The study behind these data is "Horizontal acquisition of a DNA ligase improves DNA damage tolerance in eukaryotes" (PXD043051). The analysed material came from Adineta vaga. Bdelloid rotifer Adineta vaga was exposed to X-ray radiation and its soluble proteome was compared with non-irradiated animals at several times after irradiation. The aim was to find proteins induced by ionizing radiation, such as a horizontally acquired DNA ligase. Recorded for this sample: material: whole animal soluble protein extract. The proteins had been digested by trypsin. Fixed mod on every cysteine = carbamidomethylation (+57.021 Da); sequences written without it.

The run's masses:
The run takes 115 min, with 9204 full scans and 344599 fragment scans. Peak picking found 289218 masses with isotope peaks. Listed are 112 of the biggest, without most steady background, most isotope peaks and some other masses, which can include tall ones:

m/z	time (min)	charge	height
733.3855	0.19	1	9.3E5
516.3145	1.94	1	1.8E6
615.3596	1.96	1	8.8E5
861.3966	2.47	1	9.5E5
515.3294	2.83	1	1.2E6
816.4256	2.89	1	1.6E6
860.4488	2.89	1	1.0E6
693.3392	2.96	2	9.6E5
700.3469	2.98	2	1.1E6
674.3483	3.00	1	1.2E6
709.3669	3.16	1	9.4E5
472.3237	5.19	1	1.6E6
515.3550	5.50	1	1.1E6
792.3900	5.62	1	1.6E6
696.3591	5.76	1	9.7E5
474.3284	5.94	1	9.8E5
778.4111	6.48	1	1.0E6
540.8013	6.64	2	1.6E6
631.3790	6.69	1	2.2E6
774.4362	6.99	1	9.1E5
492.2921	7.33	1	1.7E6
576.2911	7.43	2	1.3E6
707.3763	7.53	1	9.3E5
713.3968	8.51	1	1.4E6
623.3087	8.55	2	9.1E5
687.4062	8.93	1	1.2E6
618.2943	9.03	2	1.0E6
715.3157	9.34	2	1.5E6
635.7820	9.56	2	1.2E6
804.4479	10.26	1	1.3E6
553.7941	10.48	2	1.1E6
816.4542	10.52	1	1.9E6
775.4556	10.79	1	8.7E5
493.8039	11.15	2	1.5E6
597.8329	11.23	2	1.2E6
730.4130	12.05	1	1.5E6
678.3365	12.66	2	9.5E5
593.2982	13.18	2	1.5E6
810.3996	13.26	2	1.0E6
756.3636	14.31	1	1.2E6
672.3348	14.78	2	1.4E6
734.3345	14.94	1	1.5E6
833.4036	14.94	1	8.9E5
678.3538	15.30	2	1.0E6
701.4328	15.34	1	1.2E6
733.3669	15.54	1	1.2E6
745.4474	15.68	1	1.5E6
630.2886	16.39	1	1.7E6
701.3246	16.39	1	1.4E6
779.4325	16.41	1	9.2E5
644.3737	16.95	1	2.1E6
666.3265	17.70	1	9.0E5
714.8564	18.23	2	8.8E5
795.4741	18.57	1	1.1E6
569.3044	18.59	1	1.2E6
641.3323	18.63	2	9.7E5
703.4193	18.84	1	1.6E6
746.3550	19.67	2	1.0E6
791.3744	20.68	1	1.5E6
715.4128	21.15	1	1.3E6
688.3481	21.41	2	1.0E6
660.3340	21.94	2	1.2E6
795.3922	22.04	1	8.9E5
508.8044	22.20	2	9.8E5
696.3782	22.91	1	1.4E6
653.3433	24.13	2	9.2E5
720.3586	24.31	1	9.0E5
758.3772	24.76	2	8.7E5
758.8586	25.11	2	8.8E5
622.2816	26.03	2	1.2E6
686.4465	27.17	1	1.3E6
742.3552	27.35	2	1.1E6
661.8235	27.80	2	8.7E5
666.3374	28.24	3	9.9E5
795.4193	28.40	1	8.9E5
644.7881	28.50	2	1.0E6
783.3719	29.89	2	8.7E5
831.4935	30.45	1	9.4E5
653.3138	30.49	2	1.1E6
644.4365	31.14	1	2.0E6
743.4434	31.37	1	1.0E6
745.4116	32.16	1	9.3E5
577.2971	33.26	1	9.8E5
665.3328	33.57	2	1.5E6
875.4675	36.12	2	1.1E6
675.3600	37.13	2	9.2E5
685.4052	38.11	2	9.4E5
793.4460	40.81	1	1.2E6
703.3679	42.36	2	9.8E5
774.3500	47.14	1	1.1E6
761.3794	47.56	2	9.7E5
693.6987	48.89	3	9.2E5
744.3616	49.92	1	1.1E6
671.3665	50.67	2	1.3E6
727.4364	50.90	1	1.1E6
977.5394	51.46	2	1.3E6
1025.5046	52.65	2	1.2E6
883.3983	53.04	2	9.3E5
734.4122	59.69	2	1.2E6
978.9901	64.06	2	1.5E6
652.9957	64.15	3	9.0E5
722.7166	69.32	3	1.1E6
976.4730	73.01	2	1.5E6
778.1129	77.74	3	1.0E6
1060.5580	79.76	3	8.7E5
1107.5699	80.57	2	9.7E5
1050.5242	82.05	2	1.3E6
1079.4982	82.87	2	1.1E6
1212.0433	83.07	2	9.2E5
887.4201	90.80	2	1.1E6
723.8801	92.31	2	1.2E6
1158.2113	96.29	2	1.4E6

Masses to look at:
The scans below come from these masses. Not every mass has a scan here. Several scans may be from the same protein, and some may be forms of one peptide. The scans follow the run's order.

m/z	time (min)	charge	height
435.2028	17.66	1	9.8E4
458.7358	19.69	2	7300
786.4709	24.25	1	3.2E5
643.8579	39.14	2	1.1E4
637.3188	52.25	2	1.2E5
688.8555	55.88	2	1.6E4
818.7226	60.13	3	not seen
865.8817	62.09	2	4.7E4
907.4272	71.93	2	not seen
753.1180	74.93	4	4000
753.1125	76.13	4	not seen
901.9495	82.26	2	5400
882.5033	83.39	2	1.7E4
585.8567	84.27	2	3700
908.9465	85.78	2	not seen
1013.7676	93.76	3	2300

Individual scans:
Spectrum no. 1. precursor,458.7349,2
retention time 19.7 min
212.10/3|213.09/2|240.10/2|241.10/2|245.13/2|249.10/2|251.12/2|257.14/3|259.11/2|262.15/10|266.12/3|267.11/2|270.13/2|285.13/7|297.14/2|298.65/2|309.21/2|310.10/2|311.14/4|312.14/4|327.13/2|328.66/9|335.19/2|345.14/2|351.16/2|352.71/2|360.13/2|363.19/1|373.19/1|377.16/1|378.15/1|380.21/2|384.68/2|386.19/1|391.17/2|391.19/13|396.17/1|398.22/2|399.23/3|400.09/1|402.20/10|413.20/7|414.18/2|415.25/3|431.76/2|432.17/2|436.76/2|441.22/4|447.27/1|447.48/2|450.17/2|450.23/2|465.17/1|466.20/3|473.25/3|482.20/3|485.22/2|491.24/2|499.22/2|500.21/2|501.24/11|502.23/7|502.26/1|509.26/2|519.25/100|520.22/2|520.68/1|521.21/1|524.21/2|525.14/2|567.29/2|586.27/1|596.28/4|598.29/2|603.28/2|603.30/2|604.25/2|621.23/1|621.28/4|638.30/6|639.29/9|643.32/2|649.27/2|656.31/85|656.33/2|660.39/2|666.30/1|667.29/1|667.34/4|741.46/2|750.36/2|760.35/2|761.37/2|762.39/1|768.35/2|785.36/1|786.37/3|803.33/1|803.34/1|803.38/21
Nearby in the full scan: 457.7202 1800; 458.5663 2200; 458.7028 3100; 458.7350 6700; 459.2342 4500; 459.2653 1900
Assigned peaks: -
Likeliest peptide: no peptide assigned

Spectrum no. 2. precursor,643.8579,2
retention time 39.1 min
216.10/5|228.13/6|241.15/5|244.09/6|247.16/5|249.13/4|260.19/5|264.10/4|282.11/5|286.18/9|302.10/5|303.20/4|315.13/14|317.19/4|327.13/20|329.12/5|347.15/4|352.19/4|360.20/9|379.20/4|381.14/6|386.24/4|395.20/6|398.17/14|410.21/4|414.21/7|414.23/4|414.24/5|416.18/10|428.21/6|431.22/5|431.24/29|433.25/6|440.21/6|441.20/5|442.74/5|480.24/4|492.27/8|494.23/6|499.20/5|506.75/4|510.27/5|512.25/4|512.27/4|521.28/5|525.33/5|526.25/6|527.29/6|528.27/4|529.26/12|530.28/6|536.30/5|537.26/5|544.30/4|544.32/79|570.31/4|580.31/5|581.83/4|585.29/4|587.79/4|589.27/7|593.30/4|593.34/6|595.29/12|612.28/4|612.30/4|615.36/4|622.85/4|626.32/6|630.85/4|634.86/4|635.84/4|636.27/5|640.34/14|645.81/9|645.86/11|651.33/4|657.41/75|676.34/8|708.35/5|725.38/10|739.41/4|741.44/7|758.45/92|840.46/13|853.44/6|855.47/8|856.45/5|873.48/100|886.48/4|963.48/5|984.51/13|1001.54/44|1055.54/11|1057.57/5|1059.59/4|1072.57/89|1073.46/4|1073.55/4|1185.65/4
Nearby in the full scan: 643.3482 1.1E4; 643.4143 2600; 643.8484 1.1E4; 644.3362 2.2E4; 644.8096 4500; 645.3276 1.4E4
Assigned peaks:
mz,ion
360.20,y3 +NAR
431.24,y4 +A
544.32,y5 +I
657.41,y6 +I
758.45,y7 +T
873.48,y8 +D
1001.54,y9 +Q
1072.57,y10 +A
1185.65,y11 +L
593.34,y11²⁺
286.18,b3 +TLA
414.24,b4 +Q
529.26,b5 +D
414.21,y4-NH3
527.29,y5-NH3
741.44,y7-NH3
855.47,y8-H2O
856.45,y8-NH3
984.51,y9-NH3
492.27,y9-H2O²⁺
1055.54,y10-NH3
528.27,y10-NH3²⁺
612.30,b6-H2O
725.38,b7-H2O
386.24,a4
634.86,parent-H2O²⁺
216.10,int. QD-CO
244.09,int. QD
315.13,int. AQD
416.18,int. AQDT
428.21,int. LAQD
Likeliest peptide: TLAQDTIIANAR - near certain, 99%

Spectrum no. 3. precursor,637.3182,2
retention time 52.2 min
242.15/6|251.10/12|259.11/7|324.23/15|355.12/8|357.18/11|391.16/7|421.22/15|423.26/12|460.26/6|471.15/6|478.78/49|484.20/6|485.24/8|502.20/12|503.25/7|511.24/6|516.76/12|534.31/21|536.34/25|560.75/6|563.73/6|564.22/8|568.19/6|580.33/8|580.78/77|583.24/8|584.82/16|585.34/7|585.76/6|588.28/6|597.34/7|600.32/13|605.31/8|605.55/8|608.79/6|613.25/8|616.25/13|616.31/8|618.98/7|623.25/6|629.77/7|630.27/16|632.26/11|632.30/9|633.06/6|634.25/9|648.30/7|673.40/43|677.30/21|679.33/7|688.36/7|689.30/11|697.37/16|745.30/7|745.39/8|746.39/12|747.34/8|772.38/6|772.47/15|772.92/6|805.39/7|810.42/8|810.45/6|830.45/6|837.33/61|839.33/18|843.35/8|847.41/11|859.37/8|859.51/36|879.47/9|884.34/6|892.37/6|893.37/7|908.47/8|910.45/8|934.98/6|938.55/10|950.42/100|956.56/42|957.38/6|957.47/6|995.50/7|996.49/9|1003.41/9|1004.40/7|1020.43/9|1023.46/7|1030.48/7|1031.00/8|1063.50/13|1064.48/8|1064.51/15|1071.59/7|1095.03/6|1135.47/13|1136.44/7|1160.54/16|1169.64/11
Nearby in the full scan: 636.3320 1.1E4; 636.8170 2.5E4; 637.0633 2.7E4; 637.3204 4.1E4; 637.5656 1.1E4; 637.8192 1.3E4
Assigned peaks:
mz,ion
564.22,y4
677.30,y5 +I
837.33,y6 +C
950.42,y7 +I
1063.50,y8 +I
1160.54,y9 +P
580.78,y9²⁺
324.23,b3 +IPI
597.34,b5 +IC
1064.51,y8+i
Likeliest peptide: IPIICICNDR - very likely, 90%

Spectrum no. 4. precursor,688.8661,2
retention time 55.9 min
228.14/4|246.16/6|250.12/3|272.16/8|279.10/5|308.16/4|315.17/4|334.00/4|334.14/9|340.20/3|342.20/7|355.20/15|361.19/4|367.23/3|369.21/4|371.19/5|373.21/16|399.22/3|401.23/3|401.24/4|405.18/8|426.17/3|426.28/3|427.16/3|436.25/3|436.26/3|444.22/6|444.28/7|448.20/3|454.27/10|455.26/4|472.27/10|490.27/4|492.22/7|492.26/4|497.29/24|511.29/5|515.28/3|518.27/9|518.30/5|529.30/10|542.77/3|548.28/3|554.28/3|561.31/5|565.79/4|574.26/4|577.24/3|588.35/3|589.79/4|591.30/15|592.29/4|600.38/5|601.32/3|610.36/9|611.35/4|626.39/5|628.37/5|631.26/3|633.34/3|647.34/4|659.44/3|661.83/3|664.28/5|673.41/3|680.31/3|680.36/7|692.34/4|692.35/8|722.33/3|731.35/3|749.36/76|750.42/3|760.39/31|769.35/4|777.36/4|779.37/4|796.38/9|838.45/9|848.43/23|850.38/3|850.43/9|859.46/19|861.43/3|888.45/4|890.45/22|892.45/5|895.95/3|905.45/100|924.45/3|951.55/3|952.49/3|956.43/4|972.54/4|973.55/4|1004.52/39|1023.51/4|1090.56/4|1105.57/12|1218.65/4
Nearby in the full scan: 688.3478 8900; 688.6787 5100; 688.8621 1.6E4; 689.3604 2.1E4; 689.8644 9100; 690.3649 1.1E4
Assigned peaks:
mz,ion
246.16,y2 +AR
361.19,y3 +D
492.22,y4 +M
591.30,y5 +V
692.34,y6 +T
749.36,y7 +G
848.43,y8 +V
905.45,y9 +G
1004.52,y10 +V
1105.57,y11 +T
1218.65,y12 +L
272.16,b3 +SAL
373.21,b4 +T
529.30,b6 +VG
628.37,b7 +V
574.26,y5-NH3
731.35,y7-H2O
444.22,y9-H2O²⁺
601.32,y12-NH3²⁺
355.20,b4-H2O
454.27,b5-H2O
511.29,b6-H2O
610.36,b7-H2O
680.36,parent-NH3²⁺
315.17,int. GVGT
Likeliest peptide: SALTVGVGTVMDAR - near certain, 99%

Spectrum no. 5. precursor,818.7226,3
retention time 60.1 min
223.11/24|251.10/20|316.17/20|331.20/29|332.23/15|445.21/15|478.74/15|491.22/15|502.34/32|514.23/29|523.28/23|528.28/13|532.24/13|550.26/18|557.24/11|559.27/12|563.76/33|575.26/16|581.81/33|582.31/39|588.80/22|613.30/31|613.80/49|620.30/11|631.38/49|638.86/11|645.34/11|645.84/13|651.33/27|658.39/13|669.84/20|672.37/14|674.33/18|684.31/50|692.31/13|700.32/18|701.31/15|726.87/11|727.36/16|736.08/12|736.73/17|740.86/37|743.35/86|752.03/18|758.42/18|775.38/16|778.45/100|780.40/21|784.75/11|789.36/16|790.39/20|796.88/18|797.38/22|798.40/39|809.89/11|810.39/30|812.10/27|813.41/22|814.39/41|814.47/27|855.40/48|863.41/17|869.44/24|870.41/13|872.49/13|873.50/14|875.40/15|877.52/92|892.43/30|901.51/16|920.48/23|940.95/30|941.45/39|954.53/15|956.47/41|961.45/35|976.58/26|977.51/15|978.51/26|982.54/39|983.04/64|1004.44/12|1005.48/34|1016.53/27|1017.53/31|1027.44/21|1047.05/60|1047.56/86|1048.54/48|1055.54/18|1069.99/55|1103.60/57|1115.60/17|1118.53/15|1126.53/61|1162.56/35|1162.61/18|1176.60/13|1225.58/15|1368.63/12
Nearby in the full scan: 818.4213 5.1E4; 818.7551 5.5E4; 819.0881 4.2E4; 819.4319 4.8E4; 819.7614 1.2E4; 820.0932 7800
Assigned peaks:
mz,ion
523.28,y4
651.33,y5 +Q
798.40,y6 +F
869.44,y7 +A
956.47,y8 +S
478.74,y8²⁺
1055.54,y9 +V
528.28,y9²⁺
940.95,y16²⁺
1005.48,y17²⁺ +E
1069.99,y18²⁺ +E
1126.53,y19²⁺ +I
316.17,b3 +MAI
445.21,b4 +E
491.22,b9²⁺
700.32,b12²⁺ +MWT
796.88,y13-H2O²⁺
797.38,y13-NH3²⁺
941.45,y16²⁺+i
Likeliest peptide: MAIEEGVNHMWTVSAFQNHPR - near certain, 99%

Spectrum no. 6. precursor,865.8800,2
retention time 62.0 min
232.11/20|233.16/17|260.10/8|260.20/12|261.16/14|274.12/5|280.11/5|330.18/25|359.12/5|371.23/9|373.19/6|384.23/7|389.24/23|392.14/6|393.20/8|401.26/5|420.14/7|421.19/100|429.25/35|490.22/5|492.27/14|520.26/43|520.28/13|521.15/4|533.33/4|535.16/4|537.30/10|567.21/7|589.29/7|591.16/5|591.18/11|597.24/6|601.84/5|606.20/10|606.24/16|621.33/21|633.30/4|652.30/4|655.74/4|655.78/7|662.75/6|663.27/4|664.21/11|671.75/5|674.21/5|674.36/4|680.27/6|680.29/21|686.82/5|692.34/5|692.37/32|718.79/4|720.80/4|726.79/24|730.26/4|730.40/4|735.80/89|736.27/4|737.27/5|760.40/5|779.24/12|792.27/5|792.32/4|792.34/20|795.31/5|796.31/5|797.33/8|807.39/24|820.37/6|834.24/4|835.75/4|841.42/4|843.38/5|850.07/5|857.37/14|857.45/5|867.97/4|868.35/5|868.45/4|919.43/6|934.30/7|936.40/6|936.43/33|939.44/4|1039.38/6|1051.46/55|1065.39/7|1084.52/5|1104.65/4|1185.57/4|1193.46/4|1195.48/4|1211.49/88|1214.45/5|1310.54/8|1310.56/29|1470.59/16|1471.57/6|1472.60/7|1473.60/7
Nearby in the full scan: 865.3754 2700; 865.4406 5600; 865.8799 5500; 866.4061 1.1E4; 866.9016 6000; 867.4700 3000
Assigned peaks:
mz,ion
260.20,y2 +LK
389.24,y3 +E
520.28,y4 +M
621.33,y5 +T
692.37,y6 +A
807.39,y7 +D
936.43,y8 +E
1051.46,y9 +D
606.24,y10²⁺ +C
1310.56,y11 +V
655.78,y11²⁺
1470.59,y12 +C
735.80,y12²⁺
792.34,y13²⁺ +L
261.16,b2 +FL
421.19,b3 +C
520.26,b4 +V
680.29,b5 +C
795.31,b6 +D
1039.38,b8 +ED
1211.49,b10 +AT
1471.57,b12 +ME
371.23,y3-H2O
674.36,y6-H2O
597.24,y10-H2O²⁺
726.79,y12-H2O²⁺
1193.46,b10-H2O
233.16,a2
393.20,a3
492.27,a4
652.30,a5
857.37,parent-NH3²⁺
232.11,int. CV-CO
260.10,int. CV
274.12,int. LC
373.19,int. LCV
420.14,int. CVC
Likeliest peptide: FLCVCDEDATMELK - near certain, 99%

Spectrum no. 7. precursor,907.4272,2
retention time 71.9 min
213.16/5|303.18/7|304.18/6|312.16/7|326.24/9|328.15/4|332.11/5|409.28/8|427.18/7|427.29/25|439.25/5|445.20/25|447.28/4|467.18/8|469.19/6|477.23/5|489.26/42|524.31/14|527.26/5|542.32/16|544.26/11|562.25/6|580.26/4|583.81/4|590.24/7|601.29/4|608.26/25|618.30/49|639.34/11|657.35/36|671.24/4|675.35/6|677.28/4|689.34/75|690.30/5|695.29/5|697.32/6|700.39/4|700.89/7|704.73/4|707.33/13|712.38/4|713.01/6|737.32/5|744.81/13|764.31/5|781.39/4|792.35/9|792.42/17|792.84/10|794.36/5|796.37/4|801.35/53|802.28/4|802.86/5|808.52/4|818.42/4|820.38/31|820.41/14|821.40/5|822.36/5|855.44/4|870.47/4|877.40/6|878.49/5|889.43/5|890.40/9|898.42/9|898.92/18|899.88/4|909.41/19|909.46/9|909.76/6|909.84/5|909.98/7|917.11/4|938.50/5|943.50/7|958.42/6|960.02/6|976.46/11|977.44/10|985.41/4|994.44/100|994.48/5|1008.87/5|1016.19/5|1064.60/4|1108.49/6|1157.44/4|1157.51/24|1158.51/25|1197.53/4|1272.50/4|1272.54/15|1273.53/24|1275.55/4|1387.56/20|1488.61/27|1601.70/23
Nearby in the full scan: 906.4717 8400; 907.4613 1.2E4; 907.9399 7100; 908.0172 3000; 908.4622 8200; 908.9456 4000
Assigned peaks:
mz,ion
303.18,y3 +GAR
489.26,y4 +W
618.30,y5 +E
689.34,y6 +A
994.44,y9 +SAM(+15.99)
1157.51,y10 +Y
1272.54,y11 +D
1387.56,y12 +D
1488.61,y13 +T
744.81,y13²⁺
1601.70,y14 +I
801.35,y14²⁺
213.16,b2 +LV
326.24,b3 +I
427.29,b4 +T
542.32,b5 +D
657.35,b6 +D
820.41,b7 +Y
792.35,y14-H2O²⁺
792.84,y14-NH3²⁺
409.28,b4-H2O
524.31,b5-H2O
639.34,b6-H2O
889.43,b8-H2O
792.42,a7
898.42,parent-H2O²⁺
898.92,parent-NH3²⁺
332.11,int. TDD
445.20,int. ITDD
1158.51,y10+i
Likeliest peptide: LVITDDYSAM(+15.99)AEWGAR - near certain, 99%

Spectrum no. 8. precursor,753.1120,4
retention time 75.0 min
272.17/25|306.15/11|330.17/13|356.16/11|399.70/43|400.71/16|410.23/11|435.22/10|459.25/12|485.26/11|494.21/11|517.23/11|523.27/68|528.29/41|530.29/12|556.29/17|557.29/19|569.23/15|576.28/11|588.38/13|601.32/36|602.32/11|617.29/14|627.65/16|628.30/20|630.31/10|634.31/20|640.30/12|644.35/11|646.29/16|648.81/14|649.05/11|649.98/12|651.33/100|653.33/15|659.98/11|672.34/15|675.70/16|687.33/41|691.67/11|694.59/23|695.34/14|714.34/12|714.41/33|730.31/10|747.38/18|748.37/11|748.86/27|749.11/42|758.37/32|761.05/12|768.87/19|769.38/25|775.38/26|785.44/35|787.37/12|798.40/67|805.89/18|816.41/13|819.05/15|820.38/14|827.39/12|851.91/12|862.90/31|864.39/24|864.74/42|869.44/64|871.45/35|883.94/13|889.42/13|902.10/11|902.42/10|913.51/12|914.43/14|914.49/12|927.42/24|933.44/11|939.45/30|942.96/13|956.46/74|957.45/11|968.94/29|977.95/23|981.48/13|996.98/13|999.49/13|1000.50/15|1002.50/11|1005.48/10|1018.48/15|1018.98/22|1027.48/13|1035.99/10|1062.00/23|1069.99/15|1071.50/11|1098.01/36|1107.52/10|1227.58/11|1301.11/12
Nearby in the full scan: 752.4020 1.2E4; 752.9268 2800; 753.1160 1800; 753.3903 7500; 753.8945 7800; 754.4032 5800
Compared with scan 5, the neutral mass is about 555.27 Da heavier. Recurring here: that scan's y4, y5, y6, y7, y8, y17²⁺ and y18²⁺. Shifted by that mass, divided by the ion's charge: scan 5's b3 to 871.45 (b8 here), b4 to 1000.50 (b9 here), b9²⁺ to 768.87 (b14²⁺ here), b12²⁺ to 977.95 (b17²⁺ here).
Assigned peaks:
mz,ion
272.17,y2 +PR
523.27,y4 +NH
651.33,y5 +Q
798.40,y6 +F
399.70,y6²⁺
869.44,y7 +A
435.22,y7²⁺
956.46,y8 +S
805.89,y13²⁺
862.90,y14²⁺ +N
627.65,y16³⁺ +GV
1005.48,y17²⁺ +E
1069.99,y18²⁺ +E
1227.58,y21²⁺ +MAI
902.10,y23³⁺ +LH
694.59,y24⁴⁺ +A
306.15,b3 +AYA
556.29,b5 +LH
687.33,b6 +M
758.37,b7 +A
871.45,b8 +I
1000.50,b9 +E
768.87,b14²⁺
927.42,b16²⁺ +MW
977.95,b17²⁺ +T
1027.48,b18²⁺ +V
714.34,b19³⁺ +S
1301.11,b23²⁺
634.31,y5-NH3
939.45,y8-NH3
996.98,y17-NH3²⁺
968.94,b17-H2O²⁺
1018.48,b18-H2O²⁺
1018.98,b18-NH3²⁺
1062.00,b19-H2O²⁺
1098.01,b20-NH3²⁺
748.86,parent-NH3⁴⁺
485.26,int. YALH
569.23,int. NHMW
749.11,parent-NH3⁴⁺+i
Likeliest peptide: AYALHMAIEEGVNHMWTVSAFQNHPR - near certain, 99%

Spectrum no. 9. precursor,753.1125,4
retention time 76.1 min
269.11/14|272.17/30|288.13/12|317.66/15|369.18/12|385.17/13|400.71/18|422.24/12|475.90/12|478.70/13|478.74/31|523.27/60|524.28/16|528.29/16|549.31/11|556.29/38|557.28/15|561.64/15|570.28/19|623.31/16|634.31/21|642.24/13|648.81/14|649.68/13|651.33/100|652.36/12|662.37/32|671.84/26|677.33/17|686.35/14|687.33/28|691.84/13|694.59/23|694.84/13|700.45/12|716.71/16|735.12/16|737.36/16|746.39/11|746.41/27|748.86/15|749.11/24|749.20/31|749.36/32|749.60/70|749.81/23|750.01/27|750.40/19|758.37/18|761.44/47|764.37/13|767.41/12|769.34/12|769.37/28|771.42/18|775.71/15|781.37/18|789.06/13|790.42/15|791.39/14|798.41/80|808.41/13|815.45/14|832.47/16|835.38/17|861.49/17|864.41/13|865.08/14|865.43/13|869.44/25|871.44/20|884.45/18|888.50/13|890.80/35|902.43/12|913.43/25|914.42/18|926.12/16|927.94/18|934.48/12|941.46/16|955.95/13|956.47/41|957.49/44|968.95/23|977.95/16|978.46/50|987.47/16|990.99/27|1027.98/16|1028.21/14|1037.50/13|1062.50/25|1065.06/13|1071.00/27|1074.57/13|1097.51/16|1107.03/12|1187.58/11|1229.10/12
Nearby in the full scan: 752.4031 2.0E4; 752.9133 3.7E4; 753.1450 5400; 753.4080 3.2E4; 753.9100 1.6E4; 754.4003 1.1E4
Same precursor as scan 8. Recurring here: scan 8's b17²⁺, y2, y4, y5, y6, y7, y8 and y24⁴⁺.
Assigned peaks:
mz,ion
272.17,y2 +PR
523.27,y4 +NH
651.33,y5 +Q
798.41,y6 +F
869.44,y7 +A
956.47,y8 +S
478.74,y8²⁺
671.84,y11²⁺ +WTV
737.36,y12²⁺ +M
864.41,y22³⁺
694.59,y24⁴⁺ +AL
556.29,b5
687.33,b6 +M
758.37,b7 +A
871.44,b8 +I
977.95,b17²⁺
1071.00,b19²⁺ +VS
913.43,b24³⁺
634.31,y5-NH3
317.66,y5-NH3²⁺
781.37,y6-NH3
570.28,y10-NH3²⁺
288.13,b3-H2O
968.95,b17-H2O²⁺
1062.50,b19-NH3²⁺
1097.51,b20-H2O²⁺
748.86,parent-NH3⁴⁺
694.84,y24⁴⁺+i
749.11,parent-NH3⁴⁺+i
749.36,parent-NH3⁴⁺+2i
749.60,parent-NH3⁴⁺+3i
Likeliest peptide: AYALHMAIEEGVNHMWTVSAFQNHPR - near certain, 99%

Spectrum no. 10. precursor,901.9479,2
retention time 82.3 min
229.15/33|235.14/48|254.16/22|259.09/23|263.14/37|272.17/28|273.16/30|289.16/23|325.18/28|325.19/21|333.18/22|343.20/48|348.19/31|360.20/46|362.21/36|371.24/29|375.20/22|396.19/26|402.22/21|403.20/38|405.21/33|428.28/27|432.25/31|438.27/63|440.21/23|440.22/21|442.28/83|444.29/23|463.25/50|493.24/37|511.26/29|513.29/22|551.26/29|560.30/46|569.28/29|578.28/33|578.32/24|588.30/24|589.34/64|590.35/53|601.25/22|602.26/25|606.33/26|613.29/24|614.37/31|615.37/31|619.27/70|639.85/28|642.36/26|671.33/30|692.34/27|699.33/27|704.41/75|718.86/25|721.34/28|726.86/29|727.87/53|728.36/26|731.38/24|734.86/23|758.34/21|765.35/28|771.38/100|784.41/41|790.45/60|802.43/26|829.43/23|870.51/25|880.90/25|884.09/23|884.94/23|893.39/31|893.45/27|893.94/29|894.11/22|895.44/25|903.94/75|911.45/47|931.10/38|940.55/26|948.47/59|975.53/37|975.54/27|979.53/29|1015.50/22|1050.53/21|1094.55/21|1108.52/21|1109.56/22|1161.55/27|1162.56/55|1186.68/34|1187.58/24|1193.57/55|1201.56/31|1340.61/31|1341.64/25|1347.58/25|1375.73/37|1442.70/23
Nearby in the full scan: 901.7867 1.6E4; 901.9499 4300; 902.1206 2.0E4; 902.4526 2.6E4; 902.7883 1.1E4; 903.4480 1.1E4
Assigned peaks:
mz,ion
272.17,y2 +PR
442.28,y4 +GL
704.41,y6 +YV
948.47,y8 +DE
1193.57,y10 +NM
1340.61,y11 +F
721.34,y12²⁺ +T
263.14,b2 +YV
362.21,b3 +V
463.25,b4 +T
254.16,y2-H2O
235.14,a2
Likeliest peptide: YVVTFNMDEYVGLPR - near certain, 99%

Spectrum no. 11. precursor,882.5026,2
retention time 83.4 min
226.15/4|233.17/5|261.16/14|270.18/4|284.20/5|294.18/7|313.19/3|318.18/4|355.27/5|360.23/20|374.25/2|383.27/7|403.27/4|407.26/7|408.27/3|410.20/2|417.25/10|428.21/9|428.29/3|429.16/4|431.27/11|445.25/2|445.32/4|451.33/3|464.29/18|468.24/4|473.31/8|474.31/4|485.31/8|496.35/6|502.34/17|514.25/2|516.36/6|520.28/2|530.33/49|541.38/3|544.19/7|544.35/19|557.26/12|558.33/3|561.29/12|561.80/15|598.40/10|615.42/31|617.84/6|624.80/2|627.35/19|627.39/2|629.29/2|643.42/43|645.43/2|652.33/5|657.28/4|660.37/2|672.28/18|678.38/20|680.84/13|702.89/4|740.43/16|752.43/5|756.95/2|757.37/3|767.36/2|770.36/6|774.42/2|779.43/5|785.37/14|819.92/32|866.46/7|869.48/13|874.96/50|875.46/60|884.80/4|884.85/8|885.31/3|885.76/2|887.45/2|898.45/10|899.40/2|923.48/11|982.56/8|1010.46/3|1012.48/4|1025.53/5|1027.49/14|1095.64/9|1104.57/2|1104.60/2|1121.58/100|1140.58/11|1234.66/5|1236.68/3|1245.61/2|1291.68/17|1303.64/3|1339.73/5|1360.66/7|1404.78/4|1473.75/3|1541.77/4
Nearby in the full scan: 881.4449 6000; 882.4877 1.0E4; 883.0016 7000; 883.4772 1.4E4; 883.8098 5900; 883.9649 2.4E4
Assigned peaks:
mz,ion
468.24,y4
678.38,y6 +PL
779.43,y7 +T
866.46,y8 +S
923.48,y9 +G
1121.58,y11 +PT
561.29,y11²⁺
1234.66,y12 +L
617.84,y12²⁺
1291.68,y13 +G
1404.78,y14 +L
702.89,y14²⁺
752.43,y15²⁺ +V
261.16,b2 +LF
360.23,b3 +V
473.31,b4 +L
530.33,b5 +G
643.42,b6 +L
660.37,y6-H2O
1104.57,y11-NH3
233.17,a2
502.34,a5
615.42,a6
270.18,int. VLG
284.20,int. LGL
383.27,int. VLGL
417.25,int. FVLG
561.80,y11²⁺+i
Likeliest peptide: LFVLGLPTGSTPLGTYK - near certain, 99%

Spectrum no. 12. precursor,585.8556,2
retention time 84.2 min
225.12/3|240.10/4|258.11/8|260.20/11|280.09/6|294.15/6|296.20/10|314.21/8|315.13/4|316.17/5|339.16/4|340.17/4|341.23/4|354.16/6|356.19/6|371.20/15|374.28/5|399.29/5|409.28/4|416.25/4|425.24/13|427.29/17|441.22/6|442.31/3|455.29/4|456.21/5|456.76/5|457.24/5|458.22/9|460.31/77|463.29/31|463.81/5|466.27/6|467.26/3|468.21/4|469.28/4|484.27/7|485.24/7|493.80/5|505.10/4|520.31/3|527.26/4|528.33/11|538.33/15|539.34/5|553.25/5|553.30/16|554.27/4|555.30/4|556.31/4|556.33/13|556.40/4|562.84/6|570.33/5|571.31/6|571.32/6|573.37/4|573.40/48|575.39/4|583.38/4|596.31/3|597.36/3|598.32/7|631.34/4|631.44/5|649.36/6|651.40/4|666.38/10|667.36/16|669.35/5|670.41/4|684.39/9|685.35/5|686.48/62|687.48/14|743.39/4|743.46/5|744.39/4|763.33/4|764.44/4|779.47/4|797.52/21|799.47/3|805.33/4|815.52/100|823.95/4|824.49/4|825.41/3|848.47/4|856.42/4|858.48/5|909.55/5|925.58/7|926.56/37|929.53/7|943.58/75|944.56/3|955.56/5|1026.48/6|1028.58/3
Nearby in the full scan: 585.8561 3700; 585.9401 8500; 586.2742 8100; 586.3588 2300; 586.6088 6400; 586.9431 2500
Assigned peaks:
mz,ion
260.20,y2 +IK
460.31,y4 +SL
573.40,y5 +I
686.48,y6 +L
815.52,y7 +E
943.58,y8 +Q
356.19,b4
485.24,b5 +E
598.32,b6 +L
442.31,y4-H2O
797.52,y7-H2O
925.58,y8-H2O
926.56,y8-NH3
463.29,y8-H2O²⁺
468.21,b5-NH3
457.24,a5
240.10,int. QE-H2O
258.11,int. QE
296.20,int. LIS-H2O
314.21,int. LIS
371.20,int. IQE
427.29,int. LISL
Likeliest peptide: GGIQELISLIK - very likely, 90%

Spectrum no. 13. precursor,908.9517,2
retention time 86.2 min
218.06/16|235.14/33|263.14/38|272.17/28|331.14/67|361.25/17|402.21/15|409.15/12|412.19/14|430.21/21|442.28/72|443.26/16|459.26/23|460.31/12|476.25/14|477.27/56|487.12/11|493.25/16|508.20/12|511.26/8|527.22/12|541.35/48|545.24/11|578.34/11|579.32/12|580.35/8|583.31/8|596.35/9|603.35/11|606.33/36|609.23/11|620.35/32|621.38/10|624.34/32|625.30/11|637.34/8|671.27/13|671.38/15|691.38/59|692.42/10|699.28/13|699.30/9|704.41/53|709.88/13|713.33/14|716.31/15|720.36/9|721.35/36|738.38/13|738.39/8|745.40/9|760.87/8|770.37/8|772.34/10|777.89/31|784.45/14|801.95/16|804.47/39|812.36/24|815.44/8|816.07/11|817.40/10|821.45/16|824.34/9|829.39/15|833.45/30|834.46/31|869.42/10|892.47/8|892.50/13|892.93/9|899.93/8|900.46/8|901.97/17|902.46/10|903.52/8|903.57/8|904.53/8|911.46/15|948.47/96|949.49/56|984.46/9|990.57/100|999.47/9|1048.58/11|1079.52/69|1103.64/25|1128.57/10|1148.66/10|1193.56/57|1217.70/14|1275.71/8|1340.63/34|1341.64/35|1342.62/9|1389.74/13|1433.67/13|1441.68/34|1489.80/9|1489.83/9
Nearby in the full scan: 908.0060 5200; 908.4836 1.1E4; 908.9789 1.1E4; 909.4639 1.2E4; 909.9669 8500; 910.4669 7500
Assigned peaks: -
Likeliest peptide: unassigned

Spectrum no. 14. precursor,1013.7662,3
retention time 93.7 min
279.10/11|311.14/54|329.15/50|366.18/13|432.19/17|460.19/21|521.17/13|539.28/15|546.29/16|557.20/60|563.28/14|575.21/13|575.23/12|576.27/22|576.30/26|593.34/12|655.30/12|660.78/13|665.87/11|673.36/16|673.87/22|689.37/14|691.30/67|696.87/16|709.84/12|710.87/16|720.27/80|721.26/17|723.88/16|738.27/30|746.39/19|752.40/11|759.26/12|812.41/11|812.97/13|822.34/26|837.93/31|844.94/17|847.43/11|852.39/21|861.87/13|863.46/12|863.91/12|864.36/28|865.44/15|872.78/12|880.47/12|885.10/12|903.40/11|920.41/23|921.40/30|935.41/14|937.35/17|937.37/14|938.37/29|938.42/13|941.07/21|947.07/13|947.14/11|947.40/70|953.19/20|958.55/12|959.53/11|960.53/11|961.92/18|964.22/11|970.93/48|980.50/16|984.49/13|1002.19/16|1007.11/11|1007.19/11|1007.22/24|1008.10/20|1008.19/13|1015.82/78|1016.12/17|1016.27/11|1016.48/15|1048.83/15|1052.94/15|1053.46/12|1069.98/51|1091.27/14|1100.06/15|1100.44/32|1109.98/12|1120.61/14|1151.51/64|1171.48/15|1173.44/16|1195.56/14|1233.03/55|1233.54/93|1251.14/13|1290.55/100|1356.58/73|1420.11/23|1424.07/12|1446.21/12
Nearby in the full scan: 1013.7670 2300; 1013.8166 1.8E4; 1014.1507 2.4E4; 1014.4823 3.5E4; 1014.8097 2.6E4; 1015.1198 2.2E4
Assigned peaks:
mz,ion
576.27,y5
691.30,y6 +D
822.34,y7 +M
937.37,y8 +D
1100.44,y9 +Y
1171.48,y10 +A
920.41,y16²⁺
1069.98,y19²⁺ +DAI
1151.51,y20²⁺ +Y
1233.03,y21²⁺ +Y
1290.55,y22²⁺ +D
1420.11,y24²⁺ +QM
947.07,y24³⁺
329.15,b3 +EAQ
460.19,b4 +M
575.21,b5 +D
738.27,b6 +Y
311.14,b3-H2O
557.20,b5-H2O
720.27,b6-H2O
721.26,b6-NH3
852.39,b15-H2O²⁺
961.92,b17-NH3²⁺
1424.07,b25-H2O²⁺
432.19,a4
1008.10,parent-NH3³⁺
1233.54,y21²⁺+i
Likeliest peptide: EAQMDYYDAILHVGDFAYDMDADQSR - near certain, 99%

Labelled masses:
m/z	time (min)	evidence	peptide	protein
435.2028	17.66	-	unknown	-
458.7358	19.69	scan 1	unknown	-
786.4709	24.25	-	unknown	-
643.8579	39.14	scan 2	TLAQDTIIANAR	Glucosamine-6-phosphate isomerase (A0A814H3J5)
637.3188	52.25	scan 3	IPIICICNDR	Replication factor C subunit 1 (A0A813SQS7)
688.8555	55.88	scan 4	SALTVGVGTVMDAR	a variant or close relative of Glucosamine-6-phosphate isomerase (A0A814H3J5)
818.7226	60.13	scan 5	MAIEEGVNHMWTVSAFQNHPR	Glucosamine-6-phosphate isomerase (A0A814H3J5)
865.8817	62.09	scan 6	FLCVCDEDATMELK	Glucosamine-6-phosphate isomerase (A0A814H3J5)
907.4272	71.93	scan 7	LVITDDYSAM(+15.99)AEWGAR	Glucosamine-6-phosphate isomerase (A0A814H3J5)
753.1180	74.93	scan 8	AYALHMAIEEGVNHMWTVSAFQNHPR	Glucosamine-6-phosphate isomerase (A0A814H3J5)
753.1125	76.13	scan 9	AYALHMAIEEGVNHMWTVSAFQNHPR	Glucosamine-6-phosphate isomerase (A0A814H3J5)
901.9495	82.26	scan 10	YVVTFNMDEYVGLPR	Glucosamine-6-phosphate isomerase (A0A814H3J5)
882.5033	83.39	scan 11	LFVLGLPTGSTPLGTYK	Glucosamine-6-phosphate isomerase (A0A814H3J5)
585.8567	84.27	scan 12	GGIQELISLIK	Replication factor C subunit 1 (A0A813SQS7)
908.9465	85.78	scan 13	unknown	-
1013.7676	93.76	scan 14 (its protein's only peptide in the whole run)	EAQMDYYDAILHVGDFAYDMDADQSR	Purple acid phosphatase (A0A814JQA8) (rests on one peptide)

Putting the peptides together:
- Scans 2, 4, 5, 6, 7, 8, 9, 10 and 11: 8 peptides of Glucosamine-6-phosphate isomerase (JYZ213_LOCUS16155, A0A814H3J5, Adineta steineri) or of its close relatives.
- Scans 3 and 12: 2 peptides of Replication factor C subunit 1 (XAT740_LOCUS2823, A0A813SQS7, Adineta ricciae). These scans cover residues 403-413 and 417-426 of its 1136 residues.